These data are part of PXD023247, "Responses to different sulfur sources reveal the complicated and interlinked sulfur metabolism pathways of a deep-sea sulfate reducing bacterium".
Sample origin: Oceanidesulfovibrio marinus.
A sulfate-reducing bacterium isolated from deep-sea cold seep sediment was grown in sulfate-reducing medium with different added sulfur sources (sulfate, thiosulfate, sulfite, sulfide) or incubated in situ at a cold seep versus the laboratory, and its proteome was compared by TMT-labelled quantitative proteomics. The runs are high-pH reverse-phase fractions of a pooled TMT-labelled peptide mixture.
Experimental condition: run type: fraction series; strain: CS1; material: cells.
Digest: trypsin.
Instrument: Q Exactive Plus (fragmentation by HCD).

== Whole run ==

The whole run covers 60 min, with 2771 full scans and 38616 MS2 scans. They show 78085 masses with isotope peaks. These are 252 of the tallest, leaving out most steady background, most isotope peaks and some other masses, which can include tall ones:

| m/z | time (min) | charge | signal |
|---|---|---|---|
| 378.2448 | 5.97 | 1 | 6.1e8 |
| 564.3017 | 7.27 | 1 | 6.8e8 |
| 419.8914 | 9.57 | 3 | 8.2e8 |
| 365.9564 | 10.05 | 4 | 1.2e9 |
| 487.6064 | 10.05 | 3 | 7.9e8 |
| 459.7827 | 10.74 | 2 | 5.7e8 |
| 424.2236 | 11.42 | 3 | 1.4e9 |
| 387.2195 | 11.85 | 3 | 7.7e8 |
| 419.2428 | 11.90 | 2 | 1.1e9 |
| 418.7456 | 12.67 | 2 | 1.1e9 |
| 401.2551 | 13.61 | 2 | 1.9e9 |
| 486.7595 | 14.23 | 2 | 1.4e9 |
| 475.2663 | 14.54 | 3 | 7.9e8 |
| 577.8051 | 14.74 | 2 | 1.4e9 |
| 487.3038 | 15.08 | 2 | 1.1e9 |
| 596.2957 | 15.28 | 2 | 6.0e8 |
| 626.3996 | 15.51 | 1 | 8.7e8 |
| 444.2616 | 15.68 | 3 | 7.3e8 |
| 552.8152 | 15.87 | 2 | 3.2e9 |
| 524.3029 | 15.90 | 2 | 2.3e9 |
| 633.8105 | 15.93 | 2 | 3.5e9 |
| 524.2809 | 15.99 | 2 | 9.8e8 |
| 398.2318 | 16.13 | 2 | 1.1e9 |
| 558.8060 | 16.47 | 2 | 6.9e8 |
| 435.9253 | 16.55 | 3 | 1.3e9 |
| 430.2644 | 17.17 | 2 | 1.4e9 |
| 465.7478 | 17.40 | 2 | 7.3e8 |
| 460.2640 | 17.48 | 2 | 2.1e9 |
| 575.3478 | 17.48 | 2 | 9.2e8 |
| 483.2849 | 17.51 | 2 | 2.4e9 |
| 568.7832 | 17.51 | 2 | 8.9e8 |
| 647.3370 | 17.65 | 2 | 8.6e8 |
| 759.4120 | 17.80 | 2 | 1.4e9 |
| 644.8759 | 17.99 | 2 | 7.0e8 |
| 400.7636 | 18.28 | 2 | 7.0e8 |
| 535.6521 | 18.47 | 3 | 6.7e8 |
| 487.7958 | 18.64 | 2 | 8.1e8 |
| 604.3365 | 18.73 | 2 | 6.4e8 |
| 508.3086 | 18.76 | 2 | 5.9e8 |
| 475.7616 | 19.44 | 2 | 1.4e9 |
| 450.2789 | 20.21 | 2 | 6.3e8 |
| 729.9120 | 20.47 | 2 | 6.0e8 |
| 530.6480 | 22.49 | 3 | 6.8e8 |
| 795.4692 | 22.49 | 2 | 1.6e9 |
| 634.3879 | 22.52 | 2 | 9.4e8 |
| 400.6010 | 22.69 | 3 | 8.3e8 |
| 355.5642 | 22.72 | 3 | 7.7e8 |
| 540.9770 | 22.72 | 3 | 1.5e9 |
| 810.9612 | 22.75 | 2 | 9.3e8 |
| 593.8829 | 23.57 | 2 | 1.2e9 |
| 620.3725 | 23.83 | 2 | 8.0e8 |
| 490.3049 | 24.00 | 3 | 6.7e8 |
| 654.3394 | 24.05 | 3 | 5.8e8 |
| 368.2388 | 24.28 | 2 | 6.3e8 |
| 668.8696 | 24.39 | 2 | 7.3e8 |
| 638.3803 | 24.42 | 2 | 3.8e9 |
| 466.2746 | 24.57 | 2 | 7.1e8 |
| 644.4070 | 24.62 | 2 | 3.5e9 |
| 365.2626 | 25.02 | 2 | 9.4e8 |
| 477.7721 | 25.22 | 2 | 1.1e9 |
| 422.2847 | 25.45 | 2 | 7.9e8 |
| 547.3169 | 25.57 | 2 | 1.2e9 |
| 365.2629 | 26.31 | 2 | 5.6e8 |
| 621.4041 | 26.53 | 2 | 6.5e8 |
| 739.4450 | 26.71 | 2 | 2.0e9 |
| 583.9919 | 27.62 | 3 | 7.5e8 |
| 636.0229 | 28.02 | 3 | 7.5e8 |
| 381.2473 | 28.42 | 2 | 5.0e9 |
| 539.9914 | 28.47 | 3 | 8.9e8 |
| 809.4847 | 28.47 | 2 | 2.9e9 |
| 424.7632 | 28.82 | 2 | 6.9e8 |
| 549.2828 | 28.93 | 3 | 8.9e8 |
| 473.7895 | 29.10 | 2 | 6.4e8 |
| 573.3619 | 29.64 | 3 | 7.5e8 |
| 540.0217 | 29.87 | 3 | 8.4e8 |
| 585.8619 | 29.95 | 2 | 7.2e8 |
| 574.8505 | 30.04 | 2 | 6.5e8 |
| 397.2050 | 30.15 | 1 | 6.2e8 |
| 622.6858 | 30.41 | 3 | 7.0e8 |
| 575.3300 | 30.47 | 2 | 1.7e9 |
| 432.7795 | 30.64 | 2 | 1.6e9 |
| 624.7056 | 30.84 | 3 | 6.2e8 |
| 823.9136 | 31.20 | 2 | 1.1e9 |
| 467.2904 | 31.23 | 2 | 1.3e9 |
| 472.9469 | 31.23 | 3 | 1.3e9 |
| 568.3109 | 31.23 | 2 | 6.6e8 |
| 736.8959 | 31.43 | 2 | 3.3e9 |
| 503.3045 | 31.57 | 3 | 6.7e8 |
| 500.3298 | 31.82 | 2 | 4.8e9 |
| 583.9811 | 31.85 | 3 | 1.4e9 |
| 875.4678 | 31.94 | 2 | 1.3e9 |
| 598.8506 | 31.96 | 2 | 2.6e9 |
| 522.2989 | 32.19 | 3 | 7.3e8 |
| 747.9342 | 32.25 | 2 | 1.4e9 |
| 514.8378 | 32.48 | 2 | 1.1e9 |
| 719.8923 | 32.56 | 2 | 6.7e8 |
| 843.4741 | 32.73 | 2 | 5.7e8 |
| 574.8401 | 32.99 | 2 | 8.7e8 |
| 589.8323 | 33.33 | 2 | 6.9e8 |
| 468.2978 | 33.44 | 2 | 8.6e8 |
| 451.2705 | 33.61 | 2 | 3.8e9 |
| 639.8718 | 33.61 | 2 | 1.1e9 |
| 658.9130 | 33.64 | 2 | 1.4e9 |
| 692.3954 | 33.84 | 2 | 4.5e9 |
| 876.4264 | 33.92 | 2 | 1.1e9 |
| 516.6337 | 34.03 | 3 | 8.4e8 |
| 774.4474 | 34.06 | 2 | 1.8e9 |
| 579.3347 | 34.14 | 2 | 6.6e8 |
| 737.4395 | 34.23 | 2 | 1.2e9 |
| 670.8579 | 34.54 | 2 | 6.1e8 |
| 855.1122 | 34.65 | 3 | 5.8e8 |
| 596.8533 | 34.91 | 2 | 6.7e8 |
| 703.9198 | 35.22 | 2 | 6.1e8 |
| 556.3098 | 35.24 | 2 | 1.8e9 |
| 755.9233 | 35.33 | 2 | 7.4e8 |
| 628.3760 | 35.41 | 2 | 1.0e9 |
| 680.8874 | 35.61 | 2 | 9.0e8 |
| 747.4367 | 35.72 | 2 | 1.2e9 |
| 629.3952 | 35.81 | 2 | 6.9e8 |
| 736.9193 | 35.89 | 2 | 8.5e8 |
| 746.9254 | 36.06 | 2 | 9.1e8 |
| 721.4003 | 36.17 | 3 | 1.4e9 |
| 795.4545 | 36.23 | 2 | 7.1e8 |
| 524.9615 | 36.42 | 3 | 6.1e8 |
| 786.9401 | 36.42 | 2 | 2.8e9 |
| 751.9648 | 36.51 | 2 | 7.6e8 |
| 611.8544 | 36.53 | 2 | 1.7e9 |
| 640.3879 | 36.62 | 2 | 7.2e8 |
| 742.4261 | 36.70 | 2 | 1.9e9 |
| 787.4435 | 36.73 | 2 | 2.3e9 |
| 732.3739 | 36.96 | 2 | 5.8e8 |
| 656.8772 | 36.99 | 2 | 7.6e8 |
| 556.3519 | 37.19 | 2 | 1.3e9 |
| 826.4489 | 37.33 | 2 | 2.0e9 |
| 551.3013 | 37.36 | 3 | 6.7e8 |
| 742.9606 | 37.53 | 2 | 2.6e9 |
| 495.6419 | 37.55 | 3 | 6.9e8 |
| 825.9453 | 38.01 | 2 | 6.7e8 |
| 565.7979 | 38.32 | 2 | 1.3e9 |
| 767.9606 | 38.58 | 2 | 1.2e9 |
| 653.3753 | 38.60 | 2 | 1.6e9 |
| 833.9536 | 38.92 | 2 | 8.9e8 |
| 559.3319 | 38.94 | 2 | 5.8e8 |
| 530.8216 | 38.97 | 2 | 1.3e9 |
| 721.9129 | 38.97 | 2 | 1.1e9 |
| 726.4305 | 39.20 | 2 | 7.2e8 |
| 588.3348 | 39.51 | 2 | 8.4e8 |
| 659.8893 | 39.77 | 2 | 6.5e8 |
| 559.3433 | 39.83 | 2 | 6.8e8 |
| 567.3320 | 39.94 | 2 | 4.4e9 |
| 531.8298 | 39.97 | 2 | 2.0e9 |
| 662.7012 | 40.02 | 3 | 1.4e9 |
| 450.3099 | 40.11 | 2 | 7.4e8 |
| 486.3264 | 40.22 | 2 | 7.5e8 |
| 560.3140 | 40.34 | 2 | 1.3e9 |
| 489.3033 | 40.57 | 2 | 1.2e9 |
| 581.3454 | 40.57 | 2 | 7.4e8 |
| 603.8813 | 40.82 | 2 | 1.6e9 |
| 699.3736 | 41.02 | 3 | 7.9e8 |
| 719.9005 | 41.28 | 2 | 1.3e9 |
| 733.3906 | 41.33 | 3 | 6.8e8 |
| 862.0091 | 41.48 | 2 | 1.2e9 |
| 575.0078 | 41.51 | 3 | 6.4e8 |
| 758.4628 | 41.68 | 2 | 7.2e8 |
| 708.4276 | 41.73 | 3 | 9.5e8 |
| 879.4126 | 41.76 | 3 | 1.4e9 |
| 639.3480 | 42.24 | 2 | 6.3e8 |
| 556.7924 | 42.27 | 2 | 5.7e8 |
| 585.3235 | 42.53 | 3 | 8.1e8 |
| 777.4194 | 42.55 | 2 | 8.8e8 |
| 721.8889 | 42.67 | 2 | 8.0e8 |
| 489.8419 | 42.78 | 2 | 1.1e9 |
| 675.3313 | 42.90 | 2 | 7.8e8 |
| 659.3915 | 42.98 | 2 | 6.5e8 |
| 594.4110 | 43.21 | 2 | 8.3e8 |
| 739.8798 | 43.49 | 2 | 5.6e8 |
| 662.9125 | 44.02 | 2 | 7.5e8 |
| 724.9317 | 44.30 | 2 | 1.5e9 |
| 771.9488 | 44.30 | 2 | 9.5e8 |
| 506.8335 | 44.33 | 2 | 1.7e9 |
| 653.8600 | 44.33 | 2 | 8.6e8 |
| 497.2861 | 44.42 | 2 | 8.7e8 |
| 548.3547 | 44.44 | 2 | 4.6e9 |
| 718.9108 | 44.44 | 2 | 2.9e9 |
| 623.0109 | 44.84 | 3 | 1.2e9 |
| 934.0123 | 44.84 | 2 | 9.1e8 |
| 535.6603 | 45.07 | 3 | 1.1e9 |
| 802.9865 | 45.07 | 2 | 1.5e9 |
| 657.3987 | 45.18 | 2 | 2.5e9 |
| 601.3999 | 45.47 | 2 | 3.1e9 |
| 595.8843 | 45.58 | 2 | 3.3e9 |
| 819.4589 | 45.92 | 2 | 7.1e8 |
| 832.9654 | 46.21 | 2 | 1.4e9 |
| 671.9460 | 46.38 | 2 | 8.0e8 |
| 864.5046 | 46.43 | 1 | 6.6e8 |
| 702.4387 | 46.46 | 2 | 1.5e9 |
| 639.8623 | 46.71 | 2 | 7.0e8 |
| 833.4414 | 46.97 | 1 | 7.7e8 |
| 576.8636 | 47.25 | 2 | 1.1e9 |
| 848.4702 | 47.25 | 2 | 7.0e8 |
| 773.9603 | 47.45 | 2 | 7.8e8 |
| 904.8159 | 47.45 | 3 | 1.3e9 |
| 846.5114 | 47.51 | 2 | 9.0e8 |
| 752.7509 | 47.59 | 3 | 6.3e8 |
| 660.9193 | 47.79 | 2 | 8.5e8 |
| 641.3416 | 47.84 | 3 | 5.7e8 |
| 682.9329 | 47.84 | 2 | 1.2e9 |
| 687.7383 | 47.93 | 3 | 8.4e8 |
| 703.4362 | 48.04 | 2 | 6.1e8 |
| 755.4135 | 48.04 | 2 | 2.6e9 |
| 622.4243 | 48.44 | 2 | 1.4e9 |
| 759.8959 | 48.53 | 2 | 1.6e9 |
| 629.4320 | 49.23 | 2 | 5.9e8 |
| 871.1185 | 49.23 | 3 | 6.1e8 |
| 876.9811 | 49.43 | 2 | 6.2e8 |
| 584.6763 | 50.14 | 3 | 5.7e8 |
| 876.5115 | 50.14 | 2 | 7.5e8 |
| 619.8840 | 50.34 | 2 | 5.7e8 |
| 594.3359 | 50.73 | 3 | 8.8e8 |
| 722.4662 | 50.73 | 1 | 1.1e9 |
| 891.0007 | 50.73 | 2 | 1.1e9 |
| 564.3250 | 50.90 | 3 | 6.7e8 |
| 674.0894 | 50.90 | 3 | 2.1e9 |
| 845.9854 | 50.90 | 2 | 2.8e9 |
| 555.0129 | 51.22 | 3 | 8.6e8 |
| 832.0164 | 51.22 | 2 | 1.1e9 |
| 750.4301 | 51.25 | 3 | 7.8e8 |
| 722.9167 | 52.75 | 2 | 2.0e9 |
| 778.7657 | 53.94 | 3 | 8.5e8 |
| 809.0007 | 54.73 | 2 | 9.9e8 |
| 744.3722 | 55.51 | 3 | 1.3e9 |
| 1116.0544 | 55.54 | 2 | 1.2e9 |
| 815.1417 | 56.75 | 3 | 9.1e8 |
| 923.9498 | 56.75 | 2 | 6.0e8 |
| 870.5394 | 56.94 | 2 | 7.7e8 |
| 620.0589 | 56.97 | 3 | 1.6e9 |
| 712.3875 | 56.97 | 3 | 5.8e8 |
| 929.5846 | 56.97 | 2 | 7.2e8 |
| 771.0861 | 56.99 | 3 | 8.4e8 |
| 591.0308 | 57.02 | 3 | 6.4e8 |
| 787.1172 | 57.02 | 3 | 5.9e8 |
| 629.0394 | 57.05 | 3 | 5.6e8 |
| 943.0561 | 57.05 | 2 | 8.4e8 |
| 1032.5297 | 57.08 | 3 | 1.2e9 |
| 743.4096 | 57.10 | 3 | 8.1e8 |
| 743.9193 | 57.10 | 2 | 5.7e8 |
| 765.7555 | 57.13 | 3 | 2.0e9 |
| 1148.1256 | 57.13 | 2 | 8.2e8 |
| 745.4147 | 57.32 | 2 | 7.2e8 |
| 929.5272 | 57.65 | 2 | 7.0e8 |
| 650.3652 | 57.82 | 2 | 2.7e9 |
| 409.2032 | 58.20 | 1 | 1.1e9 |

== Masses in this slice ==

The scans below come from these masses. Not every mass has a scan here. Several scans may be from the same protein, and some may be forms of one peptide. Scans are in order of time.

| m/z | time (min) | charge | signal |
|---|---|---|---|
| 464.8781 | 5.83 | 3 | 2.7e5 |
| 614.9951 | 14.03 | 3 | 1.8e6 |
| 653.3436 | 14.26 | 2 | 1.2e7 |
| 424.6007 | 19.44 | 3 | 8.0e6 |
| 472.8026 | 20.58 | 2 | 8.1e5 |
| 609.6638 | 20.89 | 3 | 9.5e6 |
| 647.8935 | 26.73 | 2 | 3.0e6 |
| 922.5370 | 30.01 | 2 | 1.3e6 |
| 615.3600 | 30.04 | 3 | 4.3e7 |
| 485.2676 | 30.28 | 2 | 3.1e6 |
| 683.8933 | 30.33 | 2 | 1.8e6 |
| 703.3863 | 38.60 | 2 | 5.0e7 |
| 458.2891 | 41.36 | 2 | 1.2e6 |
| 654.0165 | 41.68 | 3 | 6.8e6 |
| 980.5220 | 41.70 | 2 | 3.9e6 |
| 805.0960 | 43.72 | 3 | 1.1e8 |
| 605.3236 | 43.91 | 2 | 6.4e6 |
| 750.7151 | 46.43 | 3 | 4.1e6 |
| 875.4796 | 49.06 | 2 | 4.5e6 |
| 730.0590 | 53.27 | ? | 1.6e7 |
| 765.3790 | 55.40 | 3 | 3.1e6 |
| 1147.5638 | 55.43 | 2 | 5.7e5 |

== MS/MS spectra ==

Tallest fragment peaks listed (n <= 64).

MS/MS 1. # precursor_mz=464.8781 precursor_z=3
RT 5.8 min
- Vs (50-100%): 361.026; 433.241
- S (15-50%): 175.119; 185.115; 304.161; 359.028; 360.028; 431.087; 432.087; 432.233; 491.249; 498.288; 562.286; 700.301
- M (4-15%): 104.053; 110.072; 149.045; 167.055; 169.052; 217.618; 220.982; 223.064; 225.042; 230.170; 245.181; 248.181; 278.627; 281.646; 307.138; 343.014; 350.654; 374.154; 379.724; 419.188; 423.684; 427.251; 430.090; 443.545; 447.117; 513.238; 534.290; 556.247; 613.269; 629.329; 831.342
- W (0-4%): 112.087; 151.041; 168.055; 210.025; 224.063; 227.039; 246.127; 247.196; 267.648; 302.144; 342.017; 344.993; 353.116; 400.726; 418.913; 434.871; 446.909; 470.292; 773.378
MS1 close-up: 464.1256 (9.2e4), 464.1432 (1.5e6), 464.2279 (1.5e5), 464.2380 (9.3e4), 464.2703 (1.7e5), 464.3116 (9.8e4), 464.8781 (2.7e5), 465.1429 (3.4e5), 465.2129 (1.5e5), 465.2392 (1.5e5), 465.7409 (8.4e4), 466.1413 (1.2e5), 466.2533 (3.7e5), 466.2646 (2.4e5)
Suggested sequence: [TMT6plex]-GM[Oxidation]GAMSGHDER (confidence 99%)
Peak annotations:
y1	175.12
y2	304.16
y3	419.19
y4	556.25
y4++	278.63
y5	613.27
y5++	307.14
y6	700.30
y6++	350.65
y7	831.34
b3	491.25
b4	562.29
b3-CH4SO	427.25
b4-CH4SO	498.29
b5-CH4SO	629.33
b7-CH4SO	773.38
a4	534.29
precursor-CH4SO+++	443.55
immonium M	104.05
immonium H	110.07
immonium R-NH3	112.09
tag ion	230.17

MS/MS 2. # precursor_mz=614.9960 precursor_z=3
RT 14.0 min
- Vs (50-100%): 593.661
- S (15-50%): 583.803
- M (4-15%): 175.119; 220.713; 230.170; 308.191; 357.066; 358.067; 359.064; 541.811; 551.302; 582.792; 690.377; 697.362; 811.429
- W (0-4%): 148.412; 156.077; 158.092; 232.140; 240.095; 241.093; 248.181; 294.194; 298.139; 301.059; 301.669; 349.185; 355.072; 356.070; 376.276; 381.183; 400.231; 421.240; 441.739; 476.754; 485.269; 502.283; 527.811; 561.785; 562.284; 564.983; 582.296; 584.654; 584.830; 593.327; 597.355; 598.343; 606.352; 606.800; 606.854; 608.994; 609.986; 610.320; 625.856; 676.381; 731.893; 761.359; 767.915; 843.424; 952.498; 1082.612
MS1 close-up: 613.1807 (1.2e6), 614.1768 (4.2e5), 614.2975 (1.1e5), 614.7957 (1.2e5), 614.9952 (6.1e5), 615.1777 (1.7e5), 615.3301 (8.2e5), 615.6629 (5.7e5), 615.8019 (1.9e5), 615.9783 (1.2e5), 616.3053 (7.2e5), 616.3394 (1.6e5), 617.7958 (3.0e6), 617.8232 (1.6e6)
Suggested sequence: [TMT6plex]-TQRPEGAIPAEM[Oxidation]AAR (confidence 90%)
Peak annotations:
y1	175.12
y7	761.36
y7++	381.18
b3++	308.19
b5++	421.24
b7++	485.27
b8	1082.61
b8++	541.81
b10++	625.86
b11++	690.38
y1-NH3	158.09
y4-CH4SO	400.23
y7-CH4SO	697.36
y7-CH4SO++	349.19
b7-NH3	952.50
b7-NH3++	476.75
precursor-CH4SO+++	593.66
precursor-H2O+++	608.99
tag ion	230.17

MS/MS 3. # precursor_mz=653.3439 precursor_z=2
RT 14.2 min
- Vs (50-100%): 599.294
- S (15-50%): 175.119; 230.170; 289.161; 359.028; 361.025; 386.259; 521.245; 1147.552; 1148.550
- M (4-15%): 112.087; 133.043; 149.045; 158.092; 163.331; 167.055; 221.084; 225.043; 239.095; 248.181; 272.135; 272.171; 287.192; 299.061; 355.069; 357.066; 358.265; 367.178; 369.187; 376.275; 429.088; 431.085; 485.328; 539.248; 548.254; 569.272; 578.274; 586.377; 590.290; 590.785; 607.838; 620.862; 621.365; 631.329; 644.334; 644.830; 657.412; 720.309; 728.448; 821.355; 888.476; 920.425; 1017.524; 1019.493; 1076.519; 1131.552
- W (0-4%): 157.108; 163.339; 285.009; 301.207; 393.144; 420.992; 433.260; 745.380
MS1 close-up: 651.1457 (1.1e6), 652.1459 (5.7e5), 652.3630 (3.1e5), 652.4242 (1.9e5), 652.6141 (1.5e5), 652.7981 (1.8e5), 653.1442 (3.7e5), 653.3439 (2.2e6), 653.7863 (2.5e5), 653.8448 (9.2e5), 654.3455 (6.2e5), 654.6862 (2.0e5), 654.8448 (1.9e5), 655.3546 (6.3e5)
Suggested sequence: [TMT6plex]-GVVTAAC[Carbamidomethyl]ENR (confidence 99%)
Peak annotations:
y1	175.12
y2	289.16
y6	720.31
y7	821.36
y8	920.43
y9	1019.49
b1	287.19
b2	386.26
b3	485.33
b4	586.38
b5	657.41
b6	728.45
b7	888.48
b8	1017.52
y1-H2O	157.11
y1-NH3	158.09
y2-NH3	272.14
a2	358.27
precursor-H2O++	644.33
precursor-NH3++	644.83
immonium R-NH3	112.09
immonium C(cam)	133.04
tag ion	230.17

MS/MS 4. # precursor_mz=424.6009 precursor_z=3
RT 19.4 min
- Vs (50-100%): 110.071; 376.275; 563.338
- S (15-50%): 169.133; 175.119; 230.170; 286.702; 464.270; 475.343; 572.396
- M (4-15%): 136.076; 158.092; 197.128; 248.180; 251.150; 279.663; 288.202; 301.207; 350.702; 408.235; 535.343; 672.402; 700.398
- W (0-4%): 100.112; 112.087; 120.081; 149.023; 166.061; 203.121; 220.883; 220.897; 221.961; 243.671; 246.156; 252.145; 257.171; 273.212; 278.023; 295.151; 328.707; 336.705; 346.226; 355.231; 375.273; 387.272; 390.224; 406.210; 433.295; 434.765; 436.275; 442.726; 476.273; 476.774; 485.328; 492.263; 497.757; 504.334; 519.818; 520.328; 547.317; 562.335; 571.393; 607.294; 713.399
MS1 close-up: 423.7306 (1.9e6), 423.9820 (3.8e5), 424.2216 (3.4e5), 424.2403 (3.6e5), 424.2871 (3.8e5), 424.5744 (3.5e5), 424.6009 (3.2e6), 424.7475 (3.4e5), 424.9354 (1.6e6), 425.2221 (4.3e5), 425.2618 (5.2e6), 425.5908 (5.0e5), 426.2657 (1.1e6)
Suggested sequence: [TMT6plex]-AYVHPVK[TMT6plex] (confidence 99%)
Peak annotations:
y1	376.28
y2	475.34
y3	572.40
y3++	286.70
y4++	355.23
b1	301.21
b2	464.27
b3	563.34
b4	700.40
b4++	350.70
b5-H2O++	390.22
a1	273.21
a2	436.28
a3	535.34
a4	672.40
int. PV-CO	169.13
int. PV	197.13
immonium H	110.07
immonium Y	136.08
tag ion	230.17

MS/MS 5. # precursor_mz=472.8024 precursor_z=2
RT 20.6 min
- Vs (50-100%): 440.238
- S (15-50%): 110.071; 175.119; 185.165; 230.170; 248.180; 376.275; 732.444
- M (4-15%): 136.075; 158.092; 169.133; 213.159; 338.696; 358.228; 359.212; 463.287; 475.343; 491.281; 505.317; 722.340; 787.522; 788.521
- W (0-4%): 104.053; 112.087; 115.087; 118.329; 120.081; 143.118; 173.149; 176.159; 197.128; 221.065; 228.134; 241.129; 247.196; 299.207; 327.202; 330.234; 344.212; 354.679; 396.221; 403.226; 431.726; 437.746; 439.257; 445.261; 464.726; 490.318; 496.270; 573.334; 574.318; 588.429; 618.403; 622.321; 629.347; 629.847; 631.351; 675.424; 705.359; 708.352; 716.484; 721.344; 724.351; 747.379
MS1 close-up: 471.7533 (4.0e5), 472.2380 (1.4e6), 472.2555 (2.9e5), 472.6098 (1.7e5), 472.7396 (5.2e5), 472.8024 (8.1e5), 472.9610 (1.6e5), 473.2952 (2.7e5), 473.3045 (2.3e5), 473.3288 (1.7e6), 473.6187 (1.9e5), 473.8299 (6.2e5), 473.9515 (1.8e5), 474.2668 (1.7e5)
Suggested sequence: IVGGLEK[TMT6plex] (confidence 99%)
Peak annotations:
y1	376.28
y2	505.32
y3	618.40
y4	675.42
y5	732.44
b2	213.16
b4	327.20
a2	185.17
a4	299.21
int. GGL	228.13
tag ion	230.17

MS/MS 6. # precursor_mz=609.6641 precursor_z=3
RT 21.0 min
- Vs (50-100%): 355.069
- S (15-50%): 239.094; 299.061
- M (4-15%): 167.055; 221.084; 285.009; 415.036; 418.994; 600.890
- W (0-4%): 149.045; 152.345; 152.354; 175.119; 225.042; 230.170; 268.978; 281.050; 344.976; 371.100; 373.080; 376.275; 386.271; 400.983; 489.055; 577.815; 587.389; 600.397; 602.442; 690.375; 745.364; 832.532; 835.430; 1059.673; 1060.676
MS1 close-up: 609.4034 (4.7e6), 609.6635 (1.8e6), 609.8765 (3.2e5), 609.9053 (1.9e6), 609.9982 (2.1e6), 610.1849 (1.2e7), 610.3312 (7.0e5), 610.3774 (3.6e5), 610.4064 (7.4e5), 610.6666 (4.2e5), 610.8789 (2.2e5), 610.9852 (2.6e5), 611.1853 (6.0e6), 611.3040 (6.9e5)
Relative to scan 2, the neutral mass is about 16.00 Da lighter. Shared peaks include scan 2's b11++ and y1. Moved by the same mass: that scan's y7 to 745.36.
Suggested sequence: [TMT6plex]-TQRPEGAIPAEMAAR (confidence 60%)
Peak annotations:
y1	175.12
y7	745.36
b11++	690.38
a3	587.39
tag ion	230.17

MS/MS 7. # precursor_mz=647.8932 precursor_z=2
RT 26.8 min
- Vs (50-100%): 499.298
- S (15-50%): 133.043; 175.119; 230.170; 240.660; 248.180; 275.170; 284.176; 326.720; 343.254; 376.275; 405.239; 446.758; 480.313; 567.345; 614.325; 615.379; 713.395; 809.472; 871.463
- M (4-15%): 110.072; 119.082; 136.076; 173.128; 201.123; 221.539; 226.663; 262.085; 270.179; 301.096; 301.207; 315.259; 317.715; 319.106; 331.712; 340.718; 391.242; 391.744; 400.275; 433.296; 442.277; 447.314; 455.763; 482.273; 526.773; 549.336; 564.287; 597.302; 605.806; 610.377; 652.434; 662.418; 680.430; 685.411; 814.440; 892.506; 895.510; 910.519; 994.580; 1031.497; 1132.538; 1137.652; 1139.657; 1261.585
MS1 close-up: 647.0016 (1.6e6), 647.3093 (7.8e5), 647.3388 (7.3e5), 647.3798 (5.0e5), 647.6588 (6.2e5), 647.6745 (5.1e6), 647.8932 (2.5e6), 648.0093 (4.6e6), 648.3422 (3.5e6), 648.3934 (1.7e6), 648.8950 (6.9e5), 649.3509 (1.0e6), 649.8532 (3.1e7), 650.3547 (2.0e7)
Suggested sequence: [TMT6plex]-AVGVEYAK[TMT6plex] (confidence 90%)
Peak annotations:
y1	376.28
y2	447.31
y3	610.38
y6	895.51
y7	994.58
b1	301.21
b2	400.28
b5	685.41
immonium Y	136.08
tag ion	230.17

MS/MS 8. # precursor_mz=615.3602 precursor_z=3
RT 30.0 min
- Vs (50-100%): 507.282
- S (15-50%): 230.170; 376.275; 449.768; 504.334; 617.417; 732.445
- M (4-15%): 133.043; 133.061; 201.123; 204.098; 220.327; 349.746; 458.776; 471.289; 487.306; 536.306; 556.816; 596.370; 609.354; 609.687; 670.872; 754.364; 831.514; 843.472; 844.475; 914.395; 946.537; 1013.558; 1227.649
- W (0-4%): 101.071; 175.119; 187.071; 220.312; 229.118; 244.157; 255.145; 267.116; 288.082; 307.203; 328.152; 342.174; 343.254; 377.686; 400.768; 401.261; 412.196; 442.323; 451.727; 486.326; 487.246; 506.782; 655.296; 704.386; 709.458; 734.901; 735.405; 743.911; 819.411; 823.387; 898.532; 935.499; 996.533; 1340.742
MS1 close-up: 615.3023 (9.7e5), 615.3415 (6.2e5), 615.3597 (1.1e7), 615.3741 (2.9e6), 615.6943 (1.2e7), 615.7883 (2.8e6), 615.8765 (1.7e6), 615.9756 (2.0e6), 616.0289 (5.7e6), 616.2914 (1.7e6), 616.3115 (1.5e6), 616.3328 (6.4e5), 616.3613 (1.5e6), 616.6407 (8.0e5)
Suggested sequence: [TMT6plex]-RVQLGDDVDLQK[TMT6plex] (confidence 99%)
Peak annotations:
y1	376.28
y2	504.33
y3	617.42
y4	732.45
y5	831.51
y6	946.54
b3++	307.20
b6	898.53
b6++	449.77
b7	1013.56
b7++	507.28
b8++	556.82
b9	1227.65
b10	1340.74
b10++	670.87
b11++	734.90
y2-H2O	486.33
y2-NH3	487.31
y2-NH3++	244.16
b3-NH3	596.37
b4-NH3	709.46
b7-NH3	996.53
precursor-H2O+++	609.35
precursor-NH3+++	609.69
int. DL-CO	201.12
int. DL	229.12
int. GDD	288.08
immonium Q	101.07
tag ion	230.17
b11++ isotope	735.41

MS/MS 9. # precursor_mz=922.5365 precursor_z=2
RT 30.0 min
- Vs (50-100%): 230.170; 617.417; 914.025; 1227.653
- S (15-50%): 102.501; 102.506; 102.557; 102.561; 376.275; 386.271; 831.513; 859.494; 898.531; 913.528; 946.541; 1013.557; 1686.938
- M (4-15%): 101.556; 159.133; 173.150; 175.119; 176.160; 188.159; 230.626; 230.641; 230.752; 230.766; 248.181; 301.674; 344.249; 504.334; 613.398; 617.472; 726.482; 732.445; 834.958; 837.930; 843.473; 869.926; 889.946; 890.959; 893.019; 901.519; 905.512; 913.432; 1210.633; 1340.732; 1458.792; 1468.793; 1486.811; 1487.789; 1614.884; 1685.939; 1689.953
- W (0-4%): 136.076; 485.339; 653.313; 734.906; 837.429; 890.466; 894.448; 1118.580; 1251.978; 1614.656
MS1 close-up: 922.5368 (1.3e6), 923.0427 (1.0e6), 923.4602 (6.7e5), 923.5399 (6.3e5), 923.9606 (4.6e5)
Same neutral mass as scan 8, at another charge and at about the same time. The peaks in common include scan 8's b10, b11++, y1, y2, y3, y4, y5 and y6.
Suggested sequence: [TMT6plex]-RVQLGDDVDLQK[TMT6plex] (confidence 99%)
Peak annotations:
y1	376.28
y2	504.33
y3	617.42
y4	732.45
y5	831.51
y6	946.54
y8	1118.58
y11	1458.79
b1	386.27
b2	485.34
b3	613.40
b4	726.48
b6	898.53
b7	1013.56
b9	1227.65
b10	1340.73
b11	1468.79
b11++	734.91
b9-NH3	1210.63
precursor-H2O++	913.53
precursor-NH3++	914.03
tag ion	230.17

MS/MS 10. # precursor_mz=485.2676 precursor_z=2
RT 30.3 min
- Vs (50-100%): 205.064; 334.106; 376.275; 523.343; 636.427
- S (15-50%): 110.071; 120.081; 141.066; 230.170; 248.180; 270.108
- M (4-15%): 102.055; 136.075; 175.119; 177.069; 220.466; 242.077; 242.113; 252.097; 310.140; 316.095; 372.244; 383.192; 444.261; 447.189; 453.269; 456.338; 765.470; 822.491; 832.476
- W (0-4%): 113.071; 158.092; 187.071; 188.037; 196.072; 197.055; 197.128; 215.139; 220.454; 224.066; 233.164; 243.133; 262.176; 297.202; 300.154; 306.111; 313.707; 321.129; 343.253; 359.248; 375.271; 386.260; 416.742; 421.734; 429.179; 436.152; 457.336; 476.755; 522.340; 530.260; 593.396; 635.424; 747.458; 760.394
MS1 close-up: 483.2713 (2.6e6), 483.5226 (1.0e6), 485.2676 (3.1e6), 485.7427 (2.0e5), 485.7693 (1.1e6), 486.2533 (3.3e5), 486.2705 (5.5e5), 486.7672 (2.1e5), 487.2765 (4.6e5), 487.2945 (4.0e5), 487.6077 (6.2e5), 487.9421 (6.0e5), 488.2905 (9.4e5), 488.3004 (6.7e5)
Suggested sequence: no peptide assigned

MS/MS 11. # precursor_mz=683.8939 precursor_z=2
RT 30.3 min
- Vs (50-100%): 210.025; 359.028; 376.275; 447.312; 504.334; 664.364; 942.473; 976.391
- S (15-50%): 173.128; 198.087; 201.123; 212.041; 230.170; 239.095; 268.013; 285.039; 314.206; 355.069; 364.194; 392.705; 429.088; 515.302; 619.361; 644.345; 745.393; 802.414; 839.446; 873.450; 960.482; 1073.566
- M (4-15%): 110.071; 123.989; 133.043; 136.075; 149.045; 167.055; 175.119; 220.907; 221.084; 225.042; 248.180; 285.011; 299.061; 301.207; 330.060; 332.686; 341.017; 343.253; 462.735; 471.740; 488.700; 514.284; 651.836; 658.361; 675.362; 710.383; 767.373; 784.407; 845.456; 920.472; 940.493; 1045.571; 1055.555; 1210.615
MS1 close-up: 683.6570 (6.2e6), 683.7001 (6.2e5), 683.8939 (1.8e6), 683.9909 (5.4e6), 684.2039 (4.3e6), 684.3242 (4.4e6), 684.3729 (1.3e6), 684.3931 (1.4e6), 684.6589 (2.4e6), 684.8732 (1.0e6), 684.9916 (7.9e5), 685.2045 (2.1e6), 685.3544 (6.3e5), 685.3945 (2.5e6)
Suggested sequence: TVLLTGYGDAK[TMT6plex] (confidence 99%)
Peak annotations:
y1	376.28
y2	447.31
y4	619.36
y6	839.45
y7	940.49
b2	201.12
b3	314.21
b9	920.47
a2	173.13
immonium Y	136.08
tag ion	230.17

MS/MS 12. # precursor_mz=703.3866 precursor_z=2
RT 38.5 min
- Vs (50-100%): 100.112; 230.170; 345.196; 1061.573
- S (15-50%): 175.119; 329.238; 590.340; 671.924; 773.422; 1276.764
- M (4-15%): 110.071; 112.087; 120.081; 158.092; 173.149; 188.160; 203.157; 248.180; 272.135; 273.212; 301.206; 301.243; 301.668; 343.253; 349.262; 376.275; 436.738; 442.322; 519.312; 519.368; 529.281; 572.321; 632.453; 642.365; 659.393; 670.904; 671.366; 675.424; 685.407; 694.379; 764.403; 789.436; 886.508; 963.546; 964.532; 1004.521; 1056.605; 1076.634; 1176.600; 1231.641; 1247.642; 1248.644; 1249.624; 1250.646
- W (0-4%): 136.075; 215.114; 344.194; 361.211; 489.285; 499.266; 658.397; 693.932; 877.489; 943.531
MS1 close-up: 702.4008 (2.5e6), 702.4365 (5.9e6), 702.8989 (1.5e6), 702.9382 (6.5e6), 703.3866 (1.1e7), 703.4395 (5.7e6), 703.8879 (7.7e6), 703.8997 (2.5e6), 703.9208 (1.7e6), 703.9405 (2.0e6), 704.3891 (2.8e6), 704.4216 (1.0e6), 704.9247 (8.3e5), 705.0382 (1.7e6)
Suggested sequence: [TMT6plex]-DPSIFTNLGGR (confidence 99%)
Peak annotations:
y1	175.12
y7	764.40
y8	877.49
y10	1061.57
b1	345.20
b3	529.28
b4	642.37
b5	789.44
b7	1004.52
b10	1231.64
y1-NH3	158.09
y2-NH3	215.11
y3-NH3	272.14
y5-NH3	499.27
precursor-H2O++	694.38
immonium R-NH3	112.09
immonium F	120.08
tag ion	230.17

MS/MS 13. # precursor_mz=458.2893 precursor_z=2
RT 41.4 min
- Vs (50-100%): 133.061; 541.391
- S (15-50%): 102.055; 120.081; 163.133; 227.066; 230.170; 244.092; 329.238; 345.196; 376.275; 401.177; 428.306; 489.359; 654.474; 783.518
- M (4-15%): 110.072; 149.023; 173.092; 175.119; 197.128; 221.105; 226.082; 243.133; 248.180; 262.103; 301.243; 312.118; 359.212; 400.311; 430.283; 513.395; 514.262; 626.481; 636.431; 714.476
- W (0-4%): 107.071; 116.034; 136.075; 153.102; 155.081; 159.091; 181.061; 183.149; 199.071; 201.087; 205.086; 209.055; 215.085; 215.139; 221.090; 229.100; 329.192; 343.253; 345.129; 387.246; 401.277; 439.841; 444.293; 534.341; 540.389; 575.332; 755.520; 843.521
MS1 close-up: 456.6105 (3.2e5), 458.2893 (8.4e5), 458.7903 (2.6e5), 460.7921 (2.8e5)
Suggested sequence: unassigned

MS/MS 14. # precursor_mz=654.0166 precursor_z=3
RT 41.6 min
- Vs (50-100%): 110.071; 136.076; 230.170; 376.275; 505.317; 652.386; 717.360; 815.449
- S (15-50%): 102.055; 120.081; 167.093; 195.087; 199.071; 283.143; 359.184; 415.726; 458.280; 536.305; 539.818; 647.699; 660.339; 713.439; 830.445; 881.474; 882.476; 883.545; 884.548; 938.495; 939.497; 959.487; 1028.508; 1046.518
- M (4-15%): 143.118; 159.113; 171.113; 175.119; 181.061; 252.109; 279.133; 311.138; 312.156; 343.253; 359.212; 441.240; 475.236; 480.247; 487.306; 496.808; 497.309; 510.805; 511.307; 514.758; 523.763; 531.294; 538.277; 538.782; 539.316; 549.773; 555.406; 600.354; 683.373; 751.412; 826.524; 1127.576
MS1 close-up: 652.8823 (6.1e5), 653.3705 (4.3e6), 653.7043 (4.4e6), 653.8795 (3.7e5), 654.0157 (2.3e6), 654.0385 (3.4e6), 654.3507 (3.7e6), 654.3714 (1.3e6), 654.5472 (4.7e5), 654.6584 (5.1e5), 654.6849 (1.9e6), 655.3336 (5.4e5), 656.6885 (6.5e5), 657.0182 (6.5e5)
Suggested sequence: [TMT6plex]-EATEGLESVYFEK[TMT6plex] (confidence 99%)
Peak annotations:
y1	376.28
y2	505.32
y3	652.39
y4	815.45
b1	359.21
b3	531.29
b4	660.34
b5	717.36
b6	830.45
b7	959.49
b8	1046.52
y2-H2O	487.31
b8-H2O	1028.51
b9-H2O	1127.58
int. GL-CO	143.12
int. GL	171.11
int. YF-CO	283.14
int. YF	311.14
immonium E	102.06
immonium F	120.08
immonium Y	136.08
tag ion	230.17

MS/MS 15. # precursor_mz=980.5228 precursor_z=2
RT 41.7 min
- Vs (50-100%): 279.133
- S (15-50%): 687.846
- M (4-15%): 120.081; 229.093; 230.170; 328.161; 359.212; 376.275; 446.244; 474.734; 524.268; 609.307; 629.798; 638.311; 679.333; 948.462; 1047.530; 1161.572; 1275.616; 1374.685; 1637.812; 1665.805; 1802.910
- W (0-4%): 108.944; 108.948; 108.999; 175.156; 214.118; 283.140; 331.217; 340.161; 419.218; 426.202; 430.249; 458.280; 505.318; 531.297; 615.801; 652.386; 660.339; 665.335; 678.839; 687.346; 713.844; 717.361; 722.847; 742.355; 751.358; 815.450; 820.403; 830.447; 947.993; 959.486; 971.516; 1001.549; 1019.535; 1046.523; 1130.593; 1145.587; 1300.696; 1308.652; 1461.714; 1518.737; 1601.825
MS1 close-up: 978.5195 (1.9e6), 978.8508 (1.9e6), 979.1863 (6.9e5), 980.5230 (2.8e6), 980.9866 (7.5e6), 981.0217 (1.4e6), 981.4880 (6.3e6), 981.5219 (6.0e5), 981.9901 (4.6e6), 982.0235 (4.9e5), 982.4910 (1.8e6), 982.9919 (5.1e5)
Same neutral mass as scan 14, at another charge and at about the same time. The peaks in common include scan 14's b5, b6, b7, b8, y1, y2, y3 and y4.
Suggested sequence: [TMT6plex]-EATEGLESVYFEK[TMT6plex] (confidence 99%)
Peak annotations:
y1	376.28
y2	505.32
y3	652.39
y4	815.45
y6	1001.55
y7	1130.59
y9	1300.70
y12	1601.83
b1	359.21
b2	430.25
b3	531.30
b4	660.34
b5	717.36
b6	830.45
b7	959.49
b8	1046.52
b9	1145.59
b10	1308.65
a1	331.22
precursor-H2O++	971.52
immonium F	120.08
tag ion	230.17

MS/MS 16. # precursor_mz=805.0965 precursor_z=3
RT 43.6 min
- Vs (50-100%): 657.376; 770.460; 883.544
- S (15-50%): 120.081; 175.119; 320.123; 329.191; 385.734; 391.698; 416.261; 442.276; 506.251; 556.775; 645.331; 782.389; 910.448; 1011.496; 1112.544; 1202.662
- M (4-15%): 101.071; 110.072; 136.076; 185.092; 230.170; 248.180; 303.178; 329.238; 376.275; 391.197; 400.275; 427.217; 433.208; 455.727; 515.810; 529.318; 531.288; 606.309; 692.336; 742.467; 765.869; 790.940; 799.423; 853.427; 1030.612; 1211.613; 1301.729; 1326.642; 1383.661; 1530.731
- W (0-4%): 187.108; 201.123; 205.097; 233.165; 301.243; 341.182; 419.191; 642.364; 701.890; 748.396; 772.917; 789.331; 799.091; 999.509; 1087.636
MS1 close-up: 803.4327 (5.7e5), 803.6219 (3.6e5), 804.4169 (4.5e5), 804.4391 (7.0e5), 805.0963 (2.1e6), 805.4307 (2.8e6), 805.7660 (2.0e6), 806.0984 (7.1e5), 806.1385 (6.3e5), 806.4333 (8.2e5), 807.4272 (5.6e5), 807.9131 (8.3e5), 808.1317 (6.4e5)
Suggested sequence: [TMT6plex]-VAEQLIFGDVTTGAHNDLQR (confidence 99%)
Peak annotations:
y1	175.12
y2	303.18
y3	416.26
y4	531.29
y5	645.33
y6	782.39
y6++	391.70
y7	853.43
y7++	427.22
y8	910.45
y8++	455.73
y9	1011.50
y9++	506.25
y10	1112.54
y10++	556.78
y11	1211.61
y11++	606.31
y12	1326.64
y13	1383.66
y13++	692.34
y14	1530.73
y14++	765.87
b1	329.24
b2	400.28
b3	529.32
b4	657.38
b5	770.46
b6	883.54
b7	1030.61
b8	1087.64
b9	1202.66
b10	1301.73
b17++	999.51
a1	301.24
a5	742.47
precursor-H2O+++	799.09
precursor-NH3+++	799.42
int. VT	201.12
int. FG	205.10
int. FGD	320.12
int. FGDV	419.19
int. IFGD	433.21
immonium Q	101.07
immonium H	110.07
immonium F	120.08
tag ion	230.17

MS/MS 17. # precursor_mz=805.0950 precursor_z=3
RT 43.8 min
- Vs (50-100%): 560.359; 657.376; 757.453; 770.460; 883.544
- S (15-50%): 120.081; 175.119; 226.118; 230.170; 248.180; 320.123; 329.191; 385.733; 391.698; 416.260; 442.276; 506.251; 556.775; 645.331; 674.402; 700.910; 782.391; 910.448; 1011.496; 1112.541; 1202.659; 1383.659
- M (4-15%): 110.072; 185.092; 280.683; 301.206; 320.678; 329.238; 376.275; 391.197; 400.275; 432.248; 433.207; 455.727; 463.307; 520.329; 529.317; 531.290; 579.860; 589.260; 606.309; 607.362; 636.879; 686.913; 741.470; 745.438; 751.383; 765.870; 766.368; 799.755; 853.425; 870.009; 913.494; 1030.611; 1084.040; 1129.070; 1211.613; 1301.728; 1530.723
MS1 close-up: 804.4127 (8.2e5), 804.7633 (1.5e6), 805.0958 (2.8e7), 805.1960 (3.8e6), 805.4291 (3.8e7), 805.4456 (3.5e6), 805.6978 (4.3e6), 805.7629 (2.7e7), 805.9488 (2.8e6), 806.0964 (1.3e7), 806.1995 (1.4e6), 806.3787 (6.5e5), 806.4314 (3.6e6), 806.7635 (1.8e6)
Same precursor as scan 16 and at about the same time. Recurring here: scan 16's y9++, y10, y10++, y11, y11++, y13, y14 and y14++.
Suggested sequence: [TMT6plex]-VAEQLIFGDVTTGAHNDLQR (confidence 99%)
Peak annotations:
y1	175.12
y3	416.26
y4	531.29
y5	645.33
y6	782.39
y6++	391.70
y7	853.43
y8	910.45
y8++	455.73
y9	1011.50
y9++	506.25
y10	1112.54
y10++	556.78
y11	1211.61
y11++	606.31
y13	1383.66
y14	1530.72
y14++	765.87
b1	329.24
b2	400.28
b3	529.32
b4	657.38
b5	770.46
b6	883.54
b7	1030.61
b9	1202.66
b10	1301.73
int. FGD	320.12
int. IFGD	433.21
immonium H	110.07
immonium F	120.08
tag ion	230.17
y14++ isotope	766.37

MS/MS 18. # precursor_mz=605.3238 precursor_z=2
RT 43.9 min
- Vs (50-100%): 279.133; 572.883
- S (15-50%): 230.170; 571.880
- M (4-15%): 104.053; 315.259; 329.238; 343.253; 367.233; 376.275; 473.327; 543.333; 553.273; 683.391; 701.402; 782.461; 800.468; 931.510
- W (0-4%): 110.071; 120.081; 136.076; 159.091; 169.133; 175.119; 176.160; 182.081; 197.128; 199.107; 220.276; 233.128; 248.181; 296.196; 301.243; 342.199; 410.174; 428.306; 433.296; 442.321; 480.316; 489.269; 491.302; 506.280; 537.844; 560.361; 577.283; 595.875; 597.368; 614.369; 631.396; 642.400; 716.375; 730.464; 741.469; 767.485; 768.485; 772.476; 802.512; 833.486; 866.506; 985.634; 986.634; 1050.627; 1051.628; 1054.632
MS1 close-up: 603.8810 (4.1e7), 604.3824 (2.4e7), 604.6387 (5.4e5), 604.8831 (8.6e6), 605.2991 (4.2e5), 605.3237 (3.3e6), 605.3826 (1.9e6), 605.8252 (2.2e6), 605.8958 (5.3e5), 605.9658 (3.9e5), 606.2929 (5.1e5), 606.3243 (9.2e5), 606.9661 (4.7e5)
Suggested sequence: [TMT6plex]-VVDASVMPY (confidence 99%)
Peak annotations:
y1	182.08
y2	279.13
y3	410.17
b1	329.24
b2	428.31
b3	543.33
b4	614.37
b5	701.40
b6	800.47
b7	931.51
b5-H2O	683.39
b6-H2O	782.46
a1	301.24
a6	772.48
immonium M	104.05
immonium Y	136.08
tag ion	230.17

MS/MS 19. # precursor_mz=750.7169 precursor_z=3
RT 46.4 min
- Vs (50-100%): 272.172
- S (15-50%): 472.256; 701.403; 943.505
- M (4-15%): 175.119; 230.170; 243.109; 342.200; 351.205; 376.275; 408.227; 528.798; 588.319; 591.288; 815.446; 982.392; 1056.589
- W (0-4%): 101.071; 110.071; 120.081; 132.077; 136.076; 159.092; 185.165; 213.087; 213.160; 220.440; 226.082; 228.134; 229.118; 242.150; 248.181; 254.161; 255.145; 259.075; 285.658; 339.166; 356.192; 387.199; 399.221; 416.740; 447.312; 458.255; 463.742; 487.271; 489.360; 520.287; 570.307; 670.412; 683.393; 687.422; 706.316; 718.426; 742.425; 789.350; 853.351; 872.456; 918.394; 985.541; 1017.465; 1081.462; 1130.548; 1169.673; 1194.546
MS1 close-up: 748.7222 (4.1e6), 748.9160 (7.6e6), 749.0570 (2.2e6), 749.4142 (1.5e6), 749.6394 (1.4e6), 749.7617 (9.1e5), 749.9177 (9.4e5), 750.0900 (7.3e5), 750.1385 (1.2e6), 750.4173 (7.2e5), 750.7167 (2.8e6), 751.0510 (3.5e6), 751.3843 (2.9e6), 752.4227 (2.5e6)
Suggested sequence: [TMT6plex]-EQTLNQLLVEM[Oxidation]DGFDPR (confidence 99%)
Peak annotations:
y1	175.12
y2	272.17
y3	387.20
y5	591.29
y6	706.32
y7	853.35
y8	982.39
y9	1081.46
y10	1194.55
b2	487.27
b3	588.32
b4	701.40
b5	815.45
b6	943.51
b7	1056.59
b8	1169.67
y2-H2O	254.16
y2-NH3	255.15
y7-CH4SO	789.35
y8-CH4SO	918.39
y9-CH4SO	1017.47
y10-CH4SO	1130.55
b3-H2O	570.31
b4-H2O	683.39
int. LV-CO	185.17
int. DP	213.09
int. LV	213.16
int. LN	228.13
int. VE	229.12
int. QL	242.15
int. NQ	243.11
int. LVE	342.20
int. LNQ	356.19
immonium Q	101.07
immonium F	120.08
tag ion	230.17

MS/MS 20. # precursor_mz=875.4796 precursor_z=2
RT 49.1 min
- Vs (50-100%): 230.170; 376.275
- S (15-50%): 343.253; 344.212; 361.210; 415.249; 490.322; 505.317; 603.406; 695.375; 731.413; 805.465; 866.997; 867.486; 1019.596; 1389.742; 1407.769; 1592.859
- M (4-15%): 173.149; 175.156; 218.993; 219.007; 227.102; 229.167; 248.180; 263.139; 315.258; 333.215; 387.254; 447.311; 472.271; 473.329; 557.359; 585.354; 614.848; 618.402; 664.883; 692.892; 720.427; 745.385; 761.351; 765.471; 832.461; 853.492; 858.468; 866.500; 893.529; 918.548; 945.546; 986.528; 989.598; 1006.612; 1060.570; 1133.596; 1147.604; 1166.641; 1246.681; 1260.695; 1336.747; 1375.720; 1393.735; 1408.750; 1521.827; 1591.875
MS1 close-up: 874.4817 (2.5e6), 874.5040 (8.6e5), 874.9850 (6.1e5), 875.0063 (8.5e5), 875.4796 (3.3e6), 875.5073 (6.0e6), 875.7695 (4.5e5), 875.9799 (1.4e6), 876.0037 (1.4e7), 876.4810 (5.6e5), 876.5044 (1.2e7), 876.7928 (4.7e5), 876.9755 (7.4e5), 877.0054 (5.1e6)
Suggested sequence: [TMT6plex]-MPGMDGLVC[Carbamidomethyl]IAK[TMT6plex] (confidence 90%)
Peak annotations:
y1	376.28
y2	447.31
y4	720.43
y7	989.60
y11	1389.74
y11++	695.38
b1	361.21
b5	761.35
a1	333.22
tag ion	230.17
Probably co-isolated: [TMT6plex]-NAGLC[Carbamidomethyl]LQFLEK[TMT6plex] [z=2] - b2 415.25, b3 472.27, y2 505.32, b4 585.35, y3 618.40, b5 745.39, y4 765.47, b6 858.47, y5 893.53, b7 986.53, y6 1006.61, b8 1133.60, y7 1166.64, b9 1246.68, y9 1336.75, b10 1375.72

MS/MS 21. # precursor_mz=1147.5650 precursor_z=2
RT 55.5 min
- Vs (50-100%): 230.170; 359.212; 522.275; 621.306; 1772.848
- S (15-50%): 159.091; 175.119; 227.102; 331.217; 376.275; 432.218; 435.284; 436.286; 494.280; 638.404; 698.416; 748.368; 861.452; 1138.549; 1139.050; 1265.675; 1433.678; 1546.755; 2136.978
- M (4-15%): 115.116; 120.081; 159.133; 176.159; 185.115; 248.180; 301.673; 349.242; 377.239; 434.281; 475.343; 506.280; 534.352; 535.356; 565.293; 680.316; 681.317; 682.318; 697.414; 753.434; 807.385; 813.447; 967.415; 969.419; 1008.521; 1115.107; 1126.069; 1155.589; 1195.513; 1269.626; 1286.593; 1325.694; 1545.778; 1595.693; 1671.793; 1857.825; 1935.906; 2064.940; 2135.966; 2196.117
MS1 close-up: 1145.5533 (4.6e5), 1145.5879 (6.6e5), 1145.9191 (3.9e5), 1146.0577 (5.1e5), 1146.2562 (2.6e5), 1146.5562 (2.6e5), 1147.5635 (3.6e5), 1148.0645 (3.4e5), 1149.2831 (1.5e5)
Suggested sequence: [TMT6plex]-EYPEIFFNYLSTEQER (confidence 99%)
Peak annotations:
y1	175.12
y3	432.22
y10	1286.59
y11	1433.68
y12	1546.76
y14	1772.85
y15	1935.91
b1	359.21
b2	522.28
b4	748.37
b5	861.45
b6	1008.52
b7	1155.59
b8	1269.63
b10	1545.78
a1	331.22
a2	494.28
precursor-H2O++	1138.55
precursor-NH3++	1139.05
int. PE	227.10
immonium F	120.08
tag ion	230.17

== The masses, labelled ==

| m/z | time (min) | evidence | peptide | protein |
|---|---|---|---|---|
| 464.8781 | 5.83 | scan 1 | [TMT6plex]-GM[Oxidation]GAMSGHDER | ftsH |
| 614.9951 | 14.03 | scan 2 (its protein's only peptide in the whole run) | [TMT6plex]-TQRPEGAIPAEM[Oxidation]AAR | HAMP domain-containing histidine kinase (A0A6P1ZAV0) (rests on one peptide) |
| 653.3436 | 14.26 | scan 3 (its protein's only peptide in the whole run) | [TMT6plex]-GVVTAAC[Carbamidomethyl]ENR | Class II fructose-bisphosphate aldolase family protein (A0A6P1ZG87) (rests on one peptide) |
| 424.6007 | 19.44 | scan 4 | [TMT6plex]-AYVHPVK[TMT6plex] | betA |
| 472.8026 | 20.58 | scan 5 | IVGGLEK[TMT6plex] | ftsH |
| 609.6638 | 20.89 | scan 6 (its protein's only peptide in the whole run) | [TMT6plex]-TQRPEGAIPAEMAAR (uncertain) | HAMP domain-containing histidine kinase (A0A6P1ZAV0), if the peptide is right (rests on one peptide) |
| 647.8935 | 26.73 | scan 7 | [TMT6plex]-AVGVEYAK[TMT6plex] | betA |
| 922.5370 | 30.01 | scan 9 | [TMT6plex]-RVQLGDDVDLQK[TMT6plex] | ftsH |
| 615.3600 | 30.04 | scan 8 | [TMT6plex]-RVQLGDDVDLQK[TMT6plex] | ftsH |
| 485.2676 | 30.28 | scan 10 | no label | - |
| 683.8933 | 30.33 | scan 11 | TVLLTGYGDAK[TMT6plex] | Response regulatory domain-containing protein (A0A6P1ZCV0) |
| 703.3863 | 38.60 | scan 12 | [TMT6plex]-DPSIFTNLGGR | ftsH |
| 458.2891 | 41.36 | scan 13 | no label | - |
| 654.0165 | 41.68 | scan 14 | [TMT6plex]-EATEGLESVYFEK[TMT6plex] | Response regulatory domain-containing protein (A0A6P1ZCV0) |
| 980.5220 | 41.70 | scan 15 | [TMT6plex]-EATEGLESVYFEK[TMT6plex] | Response regulatory domain-containing protein (A0A6P1ZCV0) |
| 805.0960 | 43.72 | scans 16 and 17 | [TMT6plex]-VAEQLIFGDVTTGAHNDLQR | ftsH |
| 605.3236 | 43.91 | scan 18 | [TMT6plex]-VVDASVMPY | betA |
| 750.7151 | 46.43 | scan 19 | [TMT6plex]-EQTLNQLLVEM[Oxidation]DGFDPR | ftsH |
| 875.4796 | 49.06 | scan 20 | [TMT6plex]-MPGMDGLVC[Carbamidomethyl]IAK[TMT6plex] | Response regulatory domain-containing protein (A0A6P1ZCV0) |
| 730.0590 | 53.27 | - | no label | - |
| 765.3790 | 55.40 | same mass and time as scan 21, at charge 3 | [TMT6plex]-EYPEIFFNYLSTEQER | betA |
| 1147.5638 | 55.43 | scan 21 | [TMT6plex]-EYPEIFFNYLSTEQER | betA |

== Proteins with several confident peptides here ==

- Scans 1, 5, 8, 9, 12, 16, 17 and 19: 6 peptides of ATP-dependent zinc metalloprotease FtsH (ftsH, A0A6P1ZDY7). These scans cover residues 196-206, 284-311, 360-371, 415-421 and 498-517 of its 652 residues.
- Scans 4, 7, 18 and 21: 4 peptides of Choline dehydrogenase (betA, A0ABX6NM91). These scans cover residues 203-209, 232-239, 403-418 and 499-507 of its 555 residues.
- Scans 11, 14, 15 and 20: 3 peptides of Response regulatory domain-containing protein (DQK91_19360, A0A6P1ZCV0). These scans cover residues 58-69, 79-89 and 92-104 of its 151 residues.